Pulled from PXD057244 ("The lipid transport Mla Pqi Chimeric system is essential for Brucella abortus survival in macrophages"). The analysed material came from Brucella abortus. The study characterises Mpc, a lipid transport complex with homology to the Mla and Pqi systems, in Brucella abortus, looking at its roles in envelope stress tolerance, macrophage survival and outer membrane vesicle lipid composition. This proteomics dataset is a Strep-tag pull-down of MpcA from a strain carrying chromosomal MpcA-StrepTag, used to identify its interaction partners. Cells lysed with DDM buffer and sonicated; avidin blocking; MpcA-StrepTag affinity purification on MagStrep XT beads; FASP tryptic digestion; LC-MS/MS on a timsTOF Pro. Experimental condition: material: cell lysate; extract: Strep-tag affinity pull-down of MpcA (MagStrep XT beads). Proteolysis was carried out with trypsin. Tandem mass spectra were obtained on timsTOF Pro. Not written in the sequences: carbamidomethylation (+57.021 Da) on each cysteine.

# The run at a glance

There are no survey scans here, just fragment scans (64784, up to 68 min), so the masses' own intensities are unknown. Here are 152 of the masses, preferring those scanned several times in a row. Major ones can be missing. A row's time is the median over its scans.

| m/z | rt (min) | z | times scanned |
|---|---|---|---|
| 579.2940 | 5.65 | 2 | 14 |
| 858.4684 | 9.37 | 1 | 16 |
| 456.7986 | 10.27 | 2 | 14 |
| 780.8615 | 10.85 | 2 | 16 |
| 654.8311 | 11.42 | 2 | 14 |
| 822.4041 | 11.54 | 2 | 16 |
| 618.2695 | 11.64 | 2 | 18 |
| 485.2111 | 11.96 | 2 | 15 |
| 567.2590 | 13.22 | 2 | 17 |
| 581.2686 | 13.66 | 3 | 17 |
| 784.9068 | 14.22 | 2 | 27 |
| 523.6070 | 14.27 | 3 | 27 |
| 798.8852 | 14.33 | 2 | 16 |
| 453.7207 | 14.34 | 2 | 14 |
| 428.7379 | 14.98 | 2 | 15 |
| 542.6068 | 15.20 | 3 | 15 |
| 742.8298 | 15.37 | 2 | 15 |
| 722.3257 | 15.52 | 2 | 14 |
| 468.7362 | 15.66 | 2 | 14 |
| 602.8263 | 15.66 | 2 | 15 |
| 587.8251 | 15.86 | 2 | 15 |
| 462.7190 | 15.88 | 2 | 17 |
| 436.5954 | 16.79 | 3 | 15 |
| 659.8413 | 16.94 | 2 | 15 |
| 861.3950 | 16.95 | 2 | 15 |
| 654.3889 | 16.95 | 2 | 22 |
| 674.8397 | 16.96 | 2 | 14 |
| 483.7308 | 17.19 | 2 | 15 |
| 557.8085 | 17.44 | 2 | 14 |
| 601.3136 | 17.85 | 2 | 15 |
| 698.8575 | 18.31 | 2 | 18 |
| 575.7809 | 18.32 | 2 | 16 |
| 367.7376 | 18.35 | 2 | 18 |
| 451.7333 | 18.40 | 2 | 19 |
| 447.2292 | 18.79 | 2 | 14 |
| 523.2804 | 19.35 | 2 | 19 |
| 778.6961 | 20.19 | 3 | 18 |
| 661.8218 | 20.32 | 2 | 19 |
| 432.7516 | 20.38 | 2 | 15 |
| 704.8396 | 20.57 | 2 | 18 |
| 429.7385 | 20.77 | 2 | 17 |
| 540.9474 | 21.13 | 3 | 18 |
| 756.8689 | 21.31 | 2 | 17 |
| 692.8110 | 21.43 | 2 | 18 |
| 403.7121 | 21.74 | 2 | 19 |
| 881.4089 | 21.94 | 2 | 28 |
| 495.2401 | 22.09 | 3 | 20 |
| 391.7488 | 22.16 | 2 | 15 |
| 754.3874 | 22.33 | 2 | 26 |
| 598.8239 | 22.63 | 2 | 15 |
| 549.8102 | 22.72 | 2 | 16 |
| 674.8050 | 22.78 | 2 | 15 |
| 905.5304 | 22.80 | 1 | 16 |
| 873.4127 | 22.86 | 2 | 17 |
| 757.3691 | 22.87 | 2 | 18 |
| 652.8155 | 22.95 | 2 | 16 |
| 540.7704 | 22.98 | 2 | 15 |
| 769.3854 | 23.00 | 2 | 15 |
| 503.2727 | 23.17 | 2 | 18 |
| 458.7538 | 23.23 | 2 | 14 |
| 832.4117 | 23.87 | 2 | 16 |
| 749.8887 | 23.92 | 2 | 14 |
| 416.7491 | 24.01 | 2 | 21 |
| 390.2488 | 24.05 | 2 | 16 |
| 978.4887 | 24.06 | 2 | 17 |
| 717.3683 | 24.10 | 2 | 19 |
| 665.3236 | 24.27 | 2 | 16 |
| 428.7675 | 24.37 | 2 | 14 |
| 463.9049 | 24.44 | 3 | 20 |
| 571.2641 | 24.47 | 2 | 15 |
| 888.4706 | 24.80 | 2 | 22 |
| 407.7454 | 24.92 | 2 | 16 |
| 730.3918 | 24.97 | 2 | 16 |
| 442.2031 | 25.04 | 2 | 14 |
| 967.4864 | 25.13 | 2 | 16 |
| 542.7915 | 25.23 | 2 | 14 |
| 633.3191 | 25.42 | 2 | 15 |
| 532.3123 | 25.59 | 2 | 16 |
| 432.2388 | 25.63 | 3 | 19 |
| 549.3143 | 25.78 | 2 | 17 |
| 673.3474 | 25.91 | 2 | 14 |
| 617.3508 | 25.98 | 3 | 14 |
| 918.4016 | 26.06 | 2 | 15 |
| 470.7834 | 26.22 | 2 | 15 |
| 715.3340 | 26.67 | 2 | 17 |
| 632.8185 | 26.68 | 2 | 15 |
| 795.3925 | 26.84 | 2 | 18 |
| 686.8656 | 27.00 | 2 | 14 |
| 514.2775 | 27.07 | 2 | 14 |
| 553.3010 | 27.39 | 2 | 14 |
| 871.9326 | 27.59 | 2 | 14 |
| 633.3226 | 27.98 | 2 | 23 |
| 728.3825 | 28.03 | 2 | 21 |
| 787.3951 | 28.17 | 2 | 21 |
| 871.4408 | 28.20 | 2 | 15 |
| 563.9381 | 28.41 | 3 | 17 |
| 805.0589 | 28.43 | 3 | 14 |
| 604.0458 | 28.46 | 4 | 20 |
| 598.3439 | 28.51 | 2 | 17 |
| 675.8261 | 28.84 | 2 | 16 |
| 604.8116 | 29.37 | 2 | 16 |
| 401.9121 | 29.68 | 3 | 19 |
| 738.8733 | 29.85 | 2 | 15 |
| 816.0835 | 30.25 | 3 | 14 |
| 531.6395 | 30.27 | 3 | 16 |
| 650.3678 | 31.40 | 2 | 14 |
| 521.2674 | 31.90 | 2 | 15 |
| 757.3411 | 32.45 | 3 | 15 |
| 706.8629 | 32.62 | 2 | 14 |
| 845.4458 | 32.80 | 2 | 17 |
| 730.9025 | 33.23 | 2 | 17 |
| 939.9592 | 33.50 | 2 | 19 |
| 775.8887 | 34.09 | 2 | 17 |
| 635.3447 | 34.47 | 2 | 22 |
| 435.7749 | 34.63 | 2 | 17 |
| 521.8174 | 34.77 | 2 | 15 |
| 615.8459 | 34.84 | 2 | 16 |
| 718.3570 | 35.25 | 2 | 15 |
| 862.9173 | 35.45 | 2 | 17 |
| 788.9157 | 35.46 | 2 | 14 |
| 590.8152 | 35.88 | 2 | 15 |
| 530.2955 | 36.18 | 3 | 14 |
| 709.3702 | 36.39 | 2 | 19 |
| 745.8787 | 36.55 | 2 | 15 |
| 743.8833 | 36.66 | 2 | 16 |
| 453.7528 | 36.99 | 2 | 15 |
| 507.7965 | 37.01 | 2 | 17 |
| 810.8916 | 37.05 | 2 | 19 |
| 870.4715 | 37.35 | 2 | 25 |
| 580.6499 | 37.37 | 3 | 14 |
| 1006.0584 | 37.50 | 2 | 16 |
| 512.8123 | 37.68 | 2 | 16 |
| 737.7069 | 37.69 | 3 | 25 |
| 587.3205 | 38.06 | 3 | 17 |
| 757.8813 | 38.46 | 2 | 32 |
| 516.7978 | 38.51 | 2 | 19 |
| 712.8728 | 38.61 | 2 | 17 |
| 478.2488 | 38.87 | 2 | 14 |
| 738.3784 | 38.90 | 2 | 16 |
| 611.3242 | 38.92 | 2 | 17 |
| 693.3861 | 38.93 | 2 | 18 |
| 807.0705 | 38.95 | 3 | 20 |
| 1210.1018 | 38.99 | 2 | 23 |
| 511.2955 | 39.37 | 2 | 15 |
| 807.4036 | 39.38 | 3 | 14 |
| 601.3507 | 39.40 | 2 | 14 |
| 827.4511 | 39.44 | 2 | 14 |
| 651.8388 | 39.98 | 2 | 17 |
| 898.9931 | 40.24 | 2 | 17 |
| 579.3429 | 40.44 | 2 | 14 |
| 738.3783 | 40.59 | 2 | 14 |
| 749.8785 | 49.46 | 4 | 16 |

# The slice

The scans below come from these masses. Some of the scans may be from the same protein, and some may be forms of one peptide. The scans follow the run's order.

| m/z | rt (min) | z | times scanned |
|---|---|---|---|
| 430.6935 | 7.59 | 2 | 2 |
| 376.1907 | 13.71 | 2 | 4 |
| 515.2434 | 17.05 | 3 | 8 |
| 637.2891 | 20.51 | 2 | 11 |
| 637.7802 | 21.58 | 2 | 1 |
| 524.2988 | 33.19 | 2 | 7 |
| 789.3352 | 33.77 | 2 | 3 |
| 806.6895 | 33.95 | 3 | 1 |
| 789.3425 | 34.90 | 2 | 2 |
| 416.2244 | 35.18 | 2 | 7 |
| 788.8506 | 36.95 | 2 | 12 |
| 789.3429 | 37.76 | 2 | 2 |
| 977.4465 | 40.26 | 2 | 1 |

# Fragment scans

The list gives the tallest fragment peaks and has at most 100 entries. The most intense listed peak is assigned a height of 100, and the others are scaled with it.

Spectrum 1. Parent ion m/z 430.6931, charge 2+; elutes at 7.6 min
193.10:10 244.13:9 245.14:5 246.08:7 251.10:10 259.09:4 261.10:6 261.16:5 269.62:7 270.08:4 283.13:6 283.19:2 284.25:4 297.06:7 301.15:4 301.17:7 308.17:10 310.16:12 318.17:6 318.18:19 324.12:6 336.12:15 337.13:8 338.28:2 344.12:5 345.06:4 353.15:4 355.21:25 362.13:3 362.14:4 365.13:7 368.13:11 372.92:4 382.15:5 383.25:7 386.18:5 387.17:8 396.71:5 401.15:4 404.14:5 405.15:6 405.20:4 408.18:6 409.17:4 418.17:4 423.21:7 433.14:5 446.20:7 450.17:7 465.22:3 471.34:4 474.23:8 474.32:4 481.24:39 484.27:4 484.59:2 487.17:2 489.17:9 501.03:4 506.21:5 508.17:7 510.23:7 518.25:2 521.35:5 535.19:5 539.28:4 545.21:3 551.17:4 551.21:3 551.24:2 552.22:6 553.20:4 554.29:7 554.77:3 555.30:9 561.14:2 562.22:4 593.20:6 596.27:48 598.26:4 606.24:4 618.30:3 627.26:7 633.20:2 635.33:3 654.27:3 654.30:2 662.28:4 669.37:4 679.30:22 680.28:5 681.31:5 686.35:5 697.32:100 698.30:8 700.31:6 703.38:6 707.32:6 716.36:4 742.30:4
Matched peaks:
244.13	y2-NH3
261.16	y2
301.15	y3-NH3
318.18	y3
362.13	b3-H2O
450.17	int. DYGN
481.24	y4
596.27	y5
679.30	y6-H2O
680.28	y6-NH3
697.32	y6
Possible peptides: {"YTDYGNK": 0.99}

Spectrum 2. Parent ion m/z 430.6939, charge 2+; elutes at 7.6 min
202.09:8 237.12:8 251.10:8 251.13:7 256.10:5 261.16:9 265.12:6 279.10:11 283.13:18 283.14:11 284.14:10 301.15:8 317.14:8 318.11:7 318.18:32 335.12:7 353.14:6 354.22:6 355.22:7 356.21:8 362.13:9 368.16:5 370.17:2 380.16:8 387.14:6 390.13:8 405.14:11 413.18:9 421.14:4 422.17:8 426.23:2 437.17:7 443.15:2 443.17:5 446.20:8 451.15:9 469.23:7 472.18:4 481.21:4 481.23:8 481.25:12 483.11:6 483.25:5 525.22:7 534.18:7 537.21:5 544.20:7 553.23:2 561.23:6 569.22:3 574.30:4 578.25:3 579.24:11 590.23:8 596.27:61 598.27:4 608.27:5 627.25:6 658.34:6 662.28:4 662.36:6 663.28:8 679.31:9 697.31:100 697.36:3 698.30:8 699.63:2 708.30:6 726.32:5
The same precursor as scan 1 and at about the same time. Recurring here: that scan's y2, y3, y4, y5 and y6.
Matched peaks:
237.12	a2
251.10	int. DY-CO
261.16	y2
265.12	b2
279.10	int. DY
301.15	y3-NH3
318.18	y3
362.13	b3-H2O
437.17	int. TDYG
481.23	y4
579.24	y5-NH3
596.27	y5
679.31	y6-H2O
697.31	y6
Possible peptides: {"YTDYGNK": 0.99}

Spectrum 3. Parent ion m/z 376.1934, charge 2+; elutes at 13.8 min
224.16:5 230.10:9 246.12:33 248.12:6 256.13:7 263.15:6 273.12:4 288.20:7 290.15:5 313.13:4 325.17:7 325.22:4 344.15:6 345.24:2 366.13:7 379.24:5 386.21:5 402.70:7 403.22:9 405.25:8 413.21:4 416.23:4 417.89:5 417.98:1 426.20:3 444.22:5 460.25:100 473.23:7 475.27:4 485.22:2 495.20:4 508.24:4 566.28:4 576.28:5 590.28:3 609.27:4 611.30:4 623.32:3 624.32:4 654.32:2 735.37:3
Matched peaks:
273.12	y2-NH3
290.15	y2
444.22	b5-H2O
460.25	y4
623.32	y5
Possible peptides: {"AGYAVDR": 0.80}

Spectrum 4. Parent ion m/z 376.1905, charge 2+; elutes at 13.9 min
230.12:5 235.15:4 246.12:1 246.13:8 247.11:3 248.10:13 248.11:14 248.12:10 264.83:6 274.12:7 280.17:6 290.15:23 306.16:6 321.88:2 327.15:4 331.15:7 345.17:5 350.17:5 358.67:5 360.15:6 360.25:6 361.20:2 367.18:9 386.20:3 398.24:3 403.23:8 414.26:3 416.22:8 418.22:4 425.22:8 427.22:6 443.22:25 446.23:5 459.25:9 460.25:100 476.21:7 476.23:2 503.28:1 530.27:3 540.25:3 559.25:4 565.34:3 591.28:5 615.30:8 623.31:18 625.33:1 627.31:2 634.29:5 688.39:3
Matched peaks:
274.12	b3-H2O
290.15	y2
367.18	parent-H2O(2+)
443.22	y4-NH3
460.25	y4
559.25	b6-H2O
623.31	y5
Possible peptides: {"AGYAVDR": 0.85}

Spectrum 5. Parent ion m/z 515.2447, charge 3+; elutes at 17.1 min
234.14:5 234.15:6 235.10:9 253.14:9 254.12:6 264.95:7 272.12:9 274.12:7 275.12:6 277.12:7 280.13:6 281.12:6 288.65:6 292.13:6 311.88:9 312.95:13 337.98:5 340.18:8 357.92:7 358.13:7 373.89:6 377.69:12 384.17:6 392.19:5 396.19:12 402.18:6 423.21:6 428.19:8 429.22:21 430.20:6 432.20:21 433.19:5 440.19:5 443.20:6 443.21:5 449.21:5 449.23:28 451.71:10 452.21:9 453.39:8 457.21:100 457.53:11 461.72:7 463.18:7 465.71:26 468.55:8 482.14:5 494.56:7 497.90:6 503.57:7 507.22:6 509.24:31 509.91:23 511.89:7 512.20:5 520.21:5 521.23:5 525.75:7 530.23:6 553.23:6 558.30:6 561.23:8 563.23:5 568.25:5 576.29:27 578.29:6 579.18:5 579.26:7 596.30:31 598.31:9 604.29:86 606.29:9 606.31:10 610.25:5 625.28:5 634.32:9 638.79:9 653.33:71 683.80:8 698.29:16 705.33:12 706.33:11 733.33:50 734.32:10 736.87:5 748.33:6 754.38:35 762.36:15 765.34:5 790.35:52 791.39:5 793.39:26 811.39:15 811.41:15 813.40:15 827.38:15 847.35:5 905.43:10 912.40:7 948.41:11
Matched peaks:
234.14	y2
253.14	b2-H2O
254.12	b2-NH3
274.12	int. GFS-H2O
277.12	int. EF
292.13	int. GFS
377.69	y7(2+)
429.22	a4
440.19	b4-NH3
449.23	y4
457.21	b4
461.72	y9-H2O(2+)
465.71	b9-H2O(2+)
509.24	parent-H2O(3+)
576.29	a5
578.29	y5-H2O
596.30	y5
604.29	b5
653.33	y6
705.33	a6
706.33	y13-H2O(2+)
733.33	b6
754.38	y7
790.35	b7
793.39	y8-H2O
811.39	y8
948.41	b9
Possible peptides: {"NRGEFEGTGFSQSK": 0.99}

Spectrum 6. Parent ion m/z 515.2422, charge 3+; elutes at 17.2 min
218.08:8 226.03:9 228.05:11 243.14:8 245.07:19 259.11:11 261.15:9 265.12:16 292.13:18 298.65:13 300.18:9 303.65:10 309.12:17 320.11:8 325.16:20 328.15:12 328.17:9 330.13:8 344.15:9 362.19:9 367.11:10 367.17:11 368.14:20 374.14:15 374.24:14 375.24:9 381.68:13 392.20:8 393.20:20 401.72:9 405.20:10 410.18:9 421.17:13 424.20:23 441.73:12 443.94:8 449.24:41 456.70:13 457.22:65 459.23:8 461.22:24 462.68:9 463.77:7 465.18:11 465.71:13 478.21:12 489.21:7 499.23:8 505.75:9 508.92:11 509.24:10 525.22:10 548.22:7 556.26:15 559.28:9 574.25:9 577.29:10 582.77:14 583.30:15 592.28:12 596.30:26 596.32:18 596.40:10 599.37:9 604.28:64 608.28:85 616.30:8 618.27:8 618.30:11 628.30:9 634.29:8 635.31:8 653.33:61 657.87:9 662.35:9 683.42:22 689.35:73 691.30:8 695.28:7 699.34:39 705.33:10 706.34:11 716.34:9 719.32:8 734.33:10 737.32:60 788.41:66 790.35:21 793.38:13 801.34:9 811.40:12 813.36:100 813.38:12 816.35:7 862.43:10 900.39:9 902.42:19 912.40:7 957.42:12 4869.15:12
Same precursor as scan 5 and at about the same time. Recurring here: scan 5's b4, b5, b7, y4, y5, y6 and y8.
Matched peaks:
298.65	y5(2+)
300.18	a3
328.17	b3
367.17	b6(2+)
449.24	y4
457.22	b4
465.71	b9-H2O(2+)
509.24	parent-H2O(3+)
596.30	y5
604.28	b5
635.31	y6-H2O
653.33	y6
706.34	y13-H2O(2+)
790.35	b7
793.38	y8-H2O
811.40	y8
Possible peptides: {"NRGEFEGTGFSQSK": 0.99}
Apparently also in the isolation window: AGYEFDGNR, 2+, precursor 514.73. Ions: b3 292.13, b4 421.17, y5 608.28, y6 737.32, y7 900.39

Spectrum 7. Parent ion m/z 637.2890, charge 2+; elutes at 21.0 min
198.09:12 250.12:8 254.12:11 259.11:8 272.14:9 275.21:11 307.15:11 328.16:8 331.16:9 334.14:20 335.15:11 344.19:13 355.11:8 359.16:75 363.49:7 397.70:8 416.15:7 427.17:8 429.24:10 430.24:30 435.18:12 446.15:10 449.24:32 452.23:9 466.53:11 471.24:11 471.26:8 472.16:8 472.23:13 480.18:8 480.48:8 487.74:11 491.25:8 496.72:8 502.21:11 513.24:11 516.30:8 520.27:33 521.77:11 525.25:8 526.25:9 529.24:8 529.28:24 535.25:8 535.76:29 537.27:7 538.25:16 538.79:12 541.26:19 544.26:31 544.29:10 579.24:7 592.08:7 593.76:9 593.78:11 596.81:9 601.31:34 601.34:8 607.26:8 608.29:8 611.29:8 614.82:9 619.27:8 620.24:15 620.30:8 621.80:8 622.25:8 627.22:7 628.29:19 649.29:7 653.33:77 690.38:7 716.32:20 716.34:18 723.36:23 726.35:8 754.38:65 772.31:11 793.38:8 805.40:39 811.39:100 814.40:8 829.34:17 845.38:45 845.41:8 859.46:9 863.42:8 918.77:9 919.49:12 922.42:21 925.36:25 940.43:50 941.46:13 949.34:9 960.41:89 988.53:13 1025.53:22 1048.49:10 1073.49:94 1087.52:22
Relative to scan 6, this peptide measures about 270.14 Da lighter. Shared peaks include scan 6's y4, y6 and y8. Moved by the same mass: that scan's b5 to 334.14 (b3 here).
Matched peaks:
334.14	b3
344.19	y3-H2O
435.18	int. FEGT
449.24	y4
535.25	y10-H2O(2+)
544.26	y10(2+)
628.29	parent-H2O(2+)
653.33	y6
754.38	y7
793.38	y8-H2O
811.39	y8
922.42	y9-H2O
940.43	y9
1087.52	y10
Possible peptides: {"GEFEGTGFSQSK": 0.99}

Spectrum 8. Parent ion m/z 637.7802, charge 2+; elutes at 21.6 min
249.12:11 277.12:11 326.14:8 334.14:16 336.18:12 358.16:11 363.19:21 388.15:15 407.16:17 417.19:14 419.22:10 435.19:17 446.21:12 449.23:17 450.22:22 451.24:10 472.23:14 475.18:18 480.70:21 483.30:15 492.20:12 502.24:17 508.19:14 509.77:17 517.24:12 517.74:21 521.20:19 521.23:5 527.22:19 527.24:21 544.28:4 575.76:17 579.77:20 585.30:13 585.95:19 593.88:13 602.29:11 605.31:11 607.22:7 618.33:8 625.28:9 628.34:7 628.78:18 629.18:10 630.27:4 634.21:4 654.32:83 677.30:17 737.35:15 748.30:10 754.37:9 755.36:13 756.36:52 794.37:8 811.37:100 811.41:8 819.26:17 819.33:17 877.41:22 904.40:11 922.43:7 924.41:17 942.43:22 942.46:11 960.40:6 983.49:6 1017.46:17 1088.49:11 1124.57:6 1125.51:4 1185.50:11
Against scan 7, the neutral mass is about 0.98 Da heavier. Recurring here: scan 7's b3. Shifted by that mass: scan 7's y4 to 450.22, y6 to 654.32, y7 to 755.36, y10 to 1088.49.
Matched peaks:
334.14	b3
363.19	y3
450.22	y4
628.78	parent-H2O(2+)
654.32	y6
737.35	y7-H2O
755.36	y7
794.37	y8-H2O
924.41	y9-NH3
1088.49	y10
Possible peptides: {"GEFEGTGFSQ(deam)SK": 0.90}

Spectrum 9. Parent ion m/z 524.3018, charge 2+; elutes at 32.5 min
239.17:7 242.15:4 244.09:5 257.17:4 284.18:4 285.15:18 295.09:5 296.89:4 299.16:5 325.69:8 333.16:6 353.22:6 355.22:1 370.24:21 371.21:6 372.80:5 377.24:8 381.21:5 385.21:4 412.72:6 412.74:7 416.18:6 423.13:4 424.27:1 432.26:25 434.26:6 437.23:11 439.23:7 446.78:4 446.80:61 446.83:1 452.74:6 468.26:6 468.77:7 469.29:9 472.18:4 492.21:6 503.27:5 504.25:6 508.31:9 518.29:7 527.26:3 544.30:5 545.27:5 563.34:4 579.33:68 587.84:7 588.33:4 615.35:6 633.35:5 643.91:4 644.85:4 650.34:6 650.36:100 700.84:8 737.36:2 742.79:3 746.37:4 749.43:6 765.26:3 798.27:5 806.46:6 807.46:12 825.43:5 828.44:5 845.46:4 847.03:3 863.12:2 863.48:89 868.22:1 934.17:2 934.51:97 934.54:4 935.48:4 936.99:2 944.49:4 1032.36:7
Matched peaks:
325.69	y6(2+)
432.26	y4
579.33	y5
650.36	y6
749.43	y7
806.46	y8
845.46	y9-H2O
863.48	y9
934.51	y10
Possible peptides: {"IAGGVAFGSLR": 0.99}

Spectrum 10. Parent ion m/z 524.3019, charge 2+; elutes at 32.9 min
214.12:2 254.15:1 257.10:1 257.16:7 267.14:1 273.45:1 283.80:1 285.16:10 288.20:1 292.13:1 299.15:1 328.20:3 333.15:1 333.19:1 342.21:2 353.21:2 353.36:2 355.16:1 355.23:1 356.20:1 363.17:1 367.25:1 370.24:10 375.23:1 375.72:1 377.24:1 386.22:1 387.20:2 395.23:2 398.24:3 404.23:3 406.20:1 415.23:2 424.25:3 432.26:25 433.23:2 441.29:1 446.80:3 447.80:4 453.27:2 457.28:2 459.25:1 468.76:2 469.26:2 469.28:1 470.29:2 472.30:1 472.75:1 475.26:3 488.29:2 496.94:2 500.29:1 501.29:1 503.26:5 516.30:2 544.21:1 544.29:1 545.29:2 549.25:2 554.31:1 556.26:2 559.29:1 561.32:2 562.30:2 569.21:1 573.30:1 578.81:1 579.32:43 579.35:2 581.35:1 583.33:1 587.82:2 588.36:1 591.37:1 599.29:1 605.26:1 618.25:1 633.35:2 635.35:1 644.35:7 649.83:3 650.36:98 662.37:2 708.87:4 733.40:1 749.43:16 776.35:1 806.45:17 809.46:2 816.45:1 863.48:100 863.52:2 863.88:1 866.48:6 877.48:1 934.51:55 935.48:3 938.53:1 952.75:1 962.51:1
The same precursor as scan 9 and at about the same time. Shared peaks include that scan's y4, y5, y6, y7, y8, y9 and y10.
Matched peaks:
214.12	int. GGV
285.16	int. AGGV
288.20	y2
292.13	int. FGS
370.24	a5
398.24	b5
415.23	y4-NH3
432.26	y4
459.25	y10-NH3(2+)
469.28	b6
561.32	y5-H2O
562.30	y5-NH3
579.32	y5
650.36	y6
749.43	y7
806.45	y8
863.48	y9
934.51	y10
Possible peptides: {"IAGGVAFGSLR": 0.99}

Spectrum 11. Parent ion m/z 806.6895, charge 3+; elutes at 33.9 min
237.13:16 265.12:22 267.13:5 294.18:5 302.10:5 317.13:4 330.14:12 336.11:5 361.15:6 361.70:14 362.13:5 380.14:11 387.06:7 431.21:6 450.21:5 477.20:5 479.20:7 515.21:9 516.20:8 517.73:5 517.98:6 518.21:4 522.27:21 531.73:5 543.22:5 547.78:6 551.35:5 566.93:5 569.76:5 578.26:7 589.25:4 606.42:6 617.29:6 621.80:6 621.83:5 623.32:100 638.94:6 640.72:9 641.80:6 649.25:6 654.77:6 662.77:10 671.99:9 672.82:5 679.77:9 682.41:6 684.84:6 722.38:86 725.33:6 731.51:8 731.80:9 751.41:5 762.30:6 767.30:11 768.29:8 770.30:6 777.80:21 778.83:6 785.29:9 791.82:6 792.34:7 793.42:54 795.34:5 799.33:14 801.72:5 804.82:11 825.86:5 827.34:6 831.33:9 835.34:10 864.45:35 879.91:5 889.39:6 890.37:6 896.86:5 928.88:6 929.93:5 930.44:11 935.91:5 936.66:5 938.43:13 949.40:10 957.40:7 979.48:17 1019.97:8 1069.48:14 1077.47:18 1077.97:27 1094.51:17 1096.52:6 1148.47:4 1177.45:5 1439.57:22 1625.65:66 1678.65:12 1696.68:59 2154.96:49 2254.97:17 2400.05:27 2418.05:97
Matched peaks:
237.13	a2
265.12	b2
294.18	y2
302.10	int. DDA
330.14	int. TNN
361.70	y6(2+)
362.13	b3-H2O
380.14	b3
479.20	b8(2+)
515.21	a4
522.27	y4
543.22	b4
589.25	b10(2+)
623.32	y5
662.77	b11(2+)
722.38	y6
777.80	b13(2+)
793.42	y7
804.82	b14-NH3(2+)
864.45	y8
929.93	y17-NH3(2+)
938.43	y17(2+)
957.40	b8
979.48	y9
1019.97	y18(2+)
1077.47	y19(2+)
1077.97	y19(2+)+i
1094.51	y10
1439.57	b12
1625.65	b14
1678.65	b15-H2O
1696.68	b15
2254.97	y20
2418.05	parent
Possible peptides: {"YTDYGNKDYGFDDAAVTNNFK": 0.99}

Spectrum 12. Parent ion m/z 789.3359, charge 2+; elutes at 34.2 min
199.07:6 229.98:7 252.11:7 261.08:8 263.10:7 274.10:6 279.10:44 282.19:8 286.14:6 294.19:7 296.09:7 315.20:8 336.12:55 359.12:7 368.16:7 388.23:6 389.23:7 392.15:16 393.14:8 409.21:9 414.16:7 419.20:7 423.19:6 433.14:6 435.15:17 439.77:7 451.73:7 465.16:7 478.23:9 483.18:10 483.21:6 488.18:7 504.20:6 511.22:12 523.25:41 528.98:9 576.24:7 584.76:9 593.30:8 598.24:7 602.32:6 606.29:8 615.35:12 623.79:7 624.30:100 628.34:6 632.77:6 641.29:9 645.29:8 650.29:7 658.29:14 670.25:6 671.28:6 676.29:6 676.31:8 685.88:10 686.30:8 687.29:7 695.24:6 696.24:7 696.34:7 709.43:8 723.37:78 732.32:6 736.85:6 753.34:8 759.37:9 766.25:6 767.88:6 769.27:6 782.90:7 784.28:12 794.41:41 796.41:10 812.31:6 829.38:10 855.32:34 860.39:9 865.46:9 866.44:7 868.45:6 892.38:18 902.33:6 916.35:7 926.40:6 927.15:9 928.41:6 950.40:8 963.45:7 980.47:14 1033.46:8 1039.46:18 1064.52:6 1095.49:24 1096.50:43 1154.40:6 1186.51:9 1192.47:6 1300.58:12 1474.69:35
Matched peaks:
261.08	b2-H2O
263.10	int. FD
279.10	b2
294.19	y2
336.12	b3
368.16	int. YGF
409.21	y3
435.15	int. GFDD
483.18	b4
523.25	y4
606.29	y5-H2O
624.30	y5
641.29	y12-H2O(2+)
650.29	y12(2+)
695.24	b6-H2O
723.37	y6
766.25	b7-H2O
784.28	b7
794.41	y7
855.32	b8
963.45	y9-NH3
980.47	y9
1095.49	y10
Possible peptides: {"DYGFDDAAVTNN(deam)FK": 0.75, "DYGFDDAAVTN(deam)NFK": 0.10}

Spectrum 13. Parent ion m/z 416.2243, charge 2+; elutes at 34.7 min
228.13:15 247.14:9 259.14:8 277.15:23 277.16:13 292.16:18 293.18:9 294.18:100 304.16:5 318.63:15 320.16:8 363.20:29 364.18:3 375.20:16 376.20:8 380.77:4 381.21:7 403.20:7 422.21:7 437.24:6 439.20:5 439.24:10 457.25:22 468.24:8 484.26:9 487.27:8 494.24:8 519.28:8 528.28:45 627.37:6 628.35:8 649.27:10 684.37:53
Matched peaks:
228.13	int. GVA
277.16	y2-NH3
294.18	y2
304.16	b3
363.20	int. AYK
375.20	b4
457.25	y3
528.28	y4
684.37	y6
Possible peptides: {"FGVAYKF": 0.98}

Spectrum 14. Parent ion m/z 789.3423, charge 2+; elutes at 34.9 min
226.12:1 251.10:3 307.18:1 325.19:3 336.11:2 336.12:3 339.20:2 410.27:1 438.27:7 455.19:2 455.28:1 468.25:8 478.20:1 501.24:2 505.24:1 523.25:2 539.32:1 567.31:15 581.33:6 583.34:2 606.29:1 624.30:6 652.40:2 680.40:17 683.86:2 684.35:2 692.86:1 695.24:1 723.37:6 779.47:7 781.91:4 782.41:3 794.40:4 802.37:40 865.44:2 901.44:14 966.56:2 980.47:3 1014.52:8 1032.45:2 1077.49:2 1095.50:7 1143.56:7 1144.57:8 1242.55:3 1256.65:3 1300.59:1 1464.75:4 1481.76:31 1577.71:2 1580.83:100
Matched peaks:
251.10	a2
336.12	b3
505.24	y4-H2O
523.25	y4
606.29	y5-H2O
624.30	y5
695.24	b6-H2O
723.37	y6
794.40	y7
865.44	y8
980.47	y9
1077.49	y10-H2O
1095.50	y10
1242.55	y11
Possible peptides: {"DYGFDDAAVTN(deam)NFK": 0.55, "DYGFDDAAVTNN(deam)FK": 0.30}

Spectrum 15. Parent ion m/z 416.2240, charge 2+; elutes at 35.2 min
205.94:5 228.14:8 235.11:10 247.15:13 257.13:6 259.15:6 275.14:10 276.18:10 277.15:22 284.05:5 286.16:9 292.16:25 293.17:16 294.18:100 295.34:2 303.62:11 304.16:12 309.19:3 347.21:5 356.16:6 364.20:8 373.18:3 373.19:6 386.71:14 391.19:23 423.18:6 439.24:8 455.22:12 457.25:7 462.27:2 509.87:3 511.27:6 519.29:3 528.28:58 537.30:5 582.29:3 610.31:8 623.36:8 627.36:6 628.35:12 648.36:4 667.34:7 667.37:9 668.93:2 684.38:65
The same precursor as scan 13 and at about the same time. Recurring here: that scan's b3, y2, y3, y4 and y6.
Matched peaks:
277.15	y2-NH3
286.16	b3-H2O
292.16	int. YK
294.18	y2
304.16	b3
457.25	y3
462.27	int. VAYK
528.28	y4
627.36	y5
648.36	b6-H2O
667.34	y6-NH3
684.38	y6
Possible peptides: {"FGVAYKF": 0.99}

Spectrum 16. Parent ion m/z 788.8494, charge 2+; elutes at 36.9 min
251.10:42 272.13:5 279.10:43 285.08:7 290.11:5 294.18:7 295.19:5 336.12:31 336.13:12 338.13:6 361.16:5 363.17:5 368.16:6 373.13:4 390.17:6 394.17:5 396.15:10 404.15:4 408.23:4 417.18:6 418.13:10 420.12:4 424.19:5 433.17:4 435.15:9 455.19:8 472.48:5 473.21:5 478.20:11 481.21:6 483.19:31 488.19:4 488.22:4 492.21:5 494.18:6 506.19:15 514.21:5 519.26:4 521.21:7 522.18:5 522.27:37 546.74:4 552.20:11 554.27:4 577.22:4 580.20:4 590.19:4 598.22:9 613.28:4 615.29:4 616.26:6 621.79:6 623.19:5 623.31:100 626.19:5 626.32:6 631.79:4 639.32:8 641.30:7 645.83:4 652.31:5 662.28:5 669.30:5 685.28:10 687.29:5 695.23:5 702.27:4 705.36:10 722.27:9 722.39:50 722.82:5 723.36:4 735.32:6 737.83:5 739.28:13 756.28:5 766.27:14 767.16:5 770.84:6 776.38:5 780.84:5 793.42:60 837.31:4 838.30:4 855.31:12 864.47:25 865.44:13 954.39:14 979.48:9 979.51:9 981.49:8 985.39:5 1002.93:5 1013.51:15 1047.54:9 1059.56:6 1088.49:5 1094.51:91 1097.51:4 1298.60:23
Against scan 11, this peptide measures about 841.36 Da lighter. Shared peaks include that scan's y2, y4, y5, y6, y7, y8, y9 and y10. Shifted by that mass: that scan's b12 to 598.22 (b5 here), b15 to 855.31 (b8 here).
Matched peaks:
251.10	a2
279.10	b2
294.18	y2
336.12	b3
373.13	int. DDAA
408.23	y3
435.15	int. GFDD
455.19	a4
483.19	b4
522.27	y4
580.20	b5-H2O
598.22	b5
623.31	y5
641.30	y12-NH3(2+)
695.23	b6-H2O
705.36	y6-NH3
722.39	y6
722.82	y13-NH3(2+)
766.27	b7-H2O
776.38	y7-NH3
793.42	y7
837.31	b8-H2O
855.31	b8
864.47	y8
954.39	b9
979.48	y9
1094.51	y10
1298.60	y12
Possible peptides: {"DYGFDDAAVTNNFK": 0.99}

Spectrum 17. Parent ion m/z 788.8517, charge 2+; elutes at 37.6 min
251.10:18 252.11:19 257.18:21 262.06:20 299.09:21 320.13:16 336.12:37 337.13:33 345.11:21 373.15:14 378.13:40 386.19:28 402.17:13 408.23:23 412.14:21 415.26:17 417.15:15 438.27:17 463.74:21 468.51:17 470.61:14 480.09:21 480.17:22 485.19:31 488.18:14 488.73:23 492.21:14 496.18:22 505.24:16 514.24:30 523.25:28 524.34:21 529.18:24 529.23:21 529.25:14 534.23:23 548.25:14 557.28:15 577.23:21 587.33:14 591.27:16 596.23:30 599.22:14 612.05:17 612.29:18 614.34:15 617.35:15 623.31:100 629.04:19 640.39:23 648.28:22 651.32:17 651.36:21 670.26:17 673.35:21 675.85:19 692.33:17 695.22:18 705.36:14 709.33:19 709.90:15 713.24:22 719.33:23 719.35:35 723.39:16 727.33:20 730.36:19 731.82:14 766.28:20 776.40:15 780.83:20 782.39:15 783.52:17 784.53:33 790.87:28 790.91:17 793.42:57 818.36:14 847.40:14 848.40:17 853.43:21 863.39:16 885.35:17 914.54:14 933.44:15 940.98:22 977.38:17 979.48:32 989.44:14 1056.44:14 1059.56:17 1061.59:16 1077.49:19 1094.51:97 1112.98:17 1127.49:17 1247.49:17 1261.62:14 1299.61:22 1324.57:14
The same precursor as scan 16. Recurring here: scan 16's b3, y3, y5, y7, y9 and y10.
Matched peaks:
251.10	a2
336.12	b3
378.13	int. FDD
408.23	y3
505.24	y4-NH3
612.29	y11-H2O(2+)
623.31	y5
695.22	b6-H2O
705.36	y6-NH3
713.24	b6
776.40	y7-NH3
793.42	y7
979.48	y9
1077.49	y10-NH3
1094.51	y10
Possible peptides: {"DYGFDDAAVTNNFK": 0.99}

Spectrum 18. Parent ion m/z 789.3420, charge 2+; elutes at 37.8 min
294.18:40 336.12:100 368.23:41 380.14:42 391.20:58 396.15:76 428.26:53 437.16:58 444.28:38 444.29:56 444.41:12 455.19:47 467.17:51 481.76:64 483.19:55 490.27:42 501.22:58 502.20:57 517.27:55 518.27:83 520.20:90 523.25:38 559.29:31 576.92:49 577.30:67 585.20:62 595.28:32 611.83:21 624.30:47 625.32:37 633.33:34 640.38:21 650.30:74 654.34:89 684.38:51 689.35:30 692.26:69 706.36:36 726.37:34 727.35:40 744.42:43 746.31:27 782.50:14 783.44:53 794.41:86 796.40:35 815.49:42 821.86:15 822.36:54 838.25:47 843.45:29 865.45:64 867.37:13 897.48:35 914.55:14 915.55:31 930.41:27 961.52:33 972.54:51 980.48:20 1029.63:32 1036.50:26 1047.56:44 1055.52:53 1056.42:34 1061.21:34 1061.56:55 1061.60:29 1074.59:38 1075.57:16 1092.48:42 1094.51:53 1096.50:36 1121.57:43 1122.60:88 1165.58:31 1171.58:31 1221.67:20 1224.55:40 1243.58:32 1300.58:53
Compared with scan 17, the neutral mass is about 0.98 Da heavier. Recurring here: that scan's b3. Shifted by that mass: that scan's y5 to 624.30, y7 to 794.41.
Matched peaks:
294.18	y2
336.12	b3
455.19	a4
483.19	b4
523.25	y4
624.30	y5
650.30	y12(2+)
706.36	y6-NH3
794.41	y7
865.45	y8
980.48	y9
1224.55	y11-H2O
Possible peptides: {"DYGFDDAAVTNN(deam)FK": 0.75, "DYGFDDAAVTN(deam)NFK": 0.20}

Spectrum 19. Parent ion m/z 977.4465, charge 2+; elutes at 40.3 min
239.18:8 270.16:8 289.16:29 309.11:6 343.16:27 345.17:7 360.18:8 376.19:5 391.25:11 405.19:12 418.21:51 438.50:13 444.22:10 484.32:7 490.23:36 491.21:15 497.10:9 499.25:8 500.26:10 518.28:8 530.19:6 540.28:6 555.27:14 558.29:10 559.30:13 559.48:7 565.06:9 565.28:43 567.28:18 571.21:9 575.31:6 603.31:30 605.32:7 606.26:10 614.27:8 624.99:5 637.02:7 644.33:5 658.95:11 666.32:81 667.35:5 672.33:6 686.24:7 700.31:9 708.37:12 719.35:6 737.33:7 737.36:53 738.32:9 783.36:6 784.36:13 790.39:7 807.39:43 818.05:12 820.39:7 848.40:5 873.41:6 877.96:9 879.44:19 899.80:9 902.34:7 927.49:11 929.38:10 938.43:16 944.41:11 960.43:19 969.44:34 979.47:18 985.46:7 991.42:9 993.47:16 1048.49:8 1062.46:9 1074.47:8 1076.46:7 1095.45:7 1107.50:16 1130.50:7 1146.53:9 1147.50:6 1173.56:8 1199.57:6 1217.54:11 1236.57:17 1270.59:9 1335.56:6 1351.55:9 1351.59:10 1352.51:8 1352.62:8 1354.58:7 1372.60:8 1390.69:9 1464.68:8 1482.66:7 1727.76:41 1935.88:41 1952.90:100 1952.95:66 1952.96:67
Matched peaks:
289.16	y2
343.16	b3
418.21	y3
490.23	b4
565.28	y4
603.31	b5
666.32	y5
719.35	y6-H2O
737.36	y6
790.39	y7-H2O
879.44	y8
944.41	b8-NH3
993.47	y9
1107.50	y10
1146.53	b10
1217.54	b11
1236.57	y11
1270.59	b12-H2O
1351.59	y12
1372.60	b13-NH3
1464.68	y13
Possible peptides: {"NIDFLDENNAAATFENR": 0.99}

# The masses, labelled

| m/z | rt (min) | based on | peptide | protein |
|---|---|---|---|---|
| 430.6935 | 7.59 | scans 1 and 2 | YTDYGNK | Outer membrane protein, hypothetical (F8WJU4) |
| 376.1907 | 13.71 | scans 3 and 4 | AGYAVDR | Outer membrane protein, hypothetical (F8WJU4) |
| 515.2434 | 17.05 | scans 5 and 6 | NRGEFEGTGFSQSK | Outer membrane protein, hypothetical (F8WJU4) |
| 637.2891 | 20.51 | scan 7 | GEFEGTGFSQSK | Outer membrane protein, hypothetical (F8WJU4) |
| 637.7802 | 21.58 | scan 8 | GEFEGTGFSQ(deam)SK | Outer membrane protein, hypothetical (F8WJU4) |
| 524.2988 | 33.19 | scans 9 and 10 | IAGGVAFGSLR | Outer membrane protein, hypothetical (F8WJU4) |
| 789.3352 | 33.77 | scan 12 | DYGFDDAAVTNN(deam)FK (site uncertain) | Outer membrane protein, hypothetical (F8WJU4) |
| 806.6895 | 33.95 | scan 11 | YTDYGNKDYGFDDAAVTNNFK | Outer membrane protein, hypothetical (F8WJU4) |
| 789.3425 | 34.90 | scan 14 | DYGFDDAAVTN(deam)NFK (site uncertain) | Outer membrane protein, hypothetical (F8WJU4) |
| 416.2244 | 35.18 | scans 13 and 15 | FGVAYKF | Outer membrane protein, hypothetical (F8WJU4) |
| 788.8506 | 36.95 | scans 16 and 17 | DYGFDDAAVTNNFK | Outer membrane protein, hypothetical (F8WJU4) |
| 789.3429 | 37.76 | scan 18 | DYGFDDAAVTNN(deam)FK (site uncertain) | Outer membrane protein, hypothetical (F8WJU4) |
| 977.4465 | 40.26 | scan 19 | NIDFLDENNAAATFENR | Outer membrane protein, hypothetical (F8WJU4) |

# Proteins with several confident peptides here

- Scans 1, 2, 4, 5, 6, 7, 8, 9, 10, 11, 12, 13, 14, 15, 16, 17, 18 and 19: 9 peptides of Outer membrane protein, hypothetical (BruAb1_0116, F8WJU4). These scans cover residues 107-123, 134-140, 145-169, 196-216 and 222-228 of its 228 residues. Scan 3 may belong here too.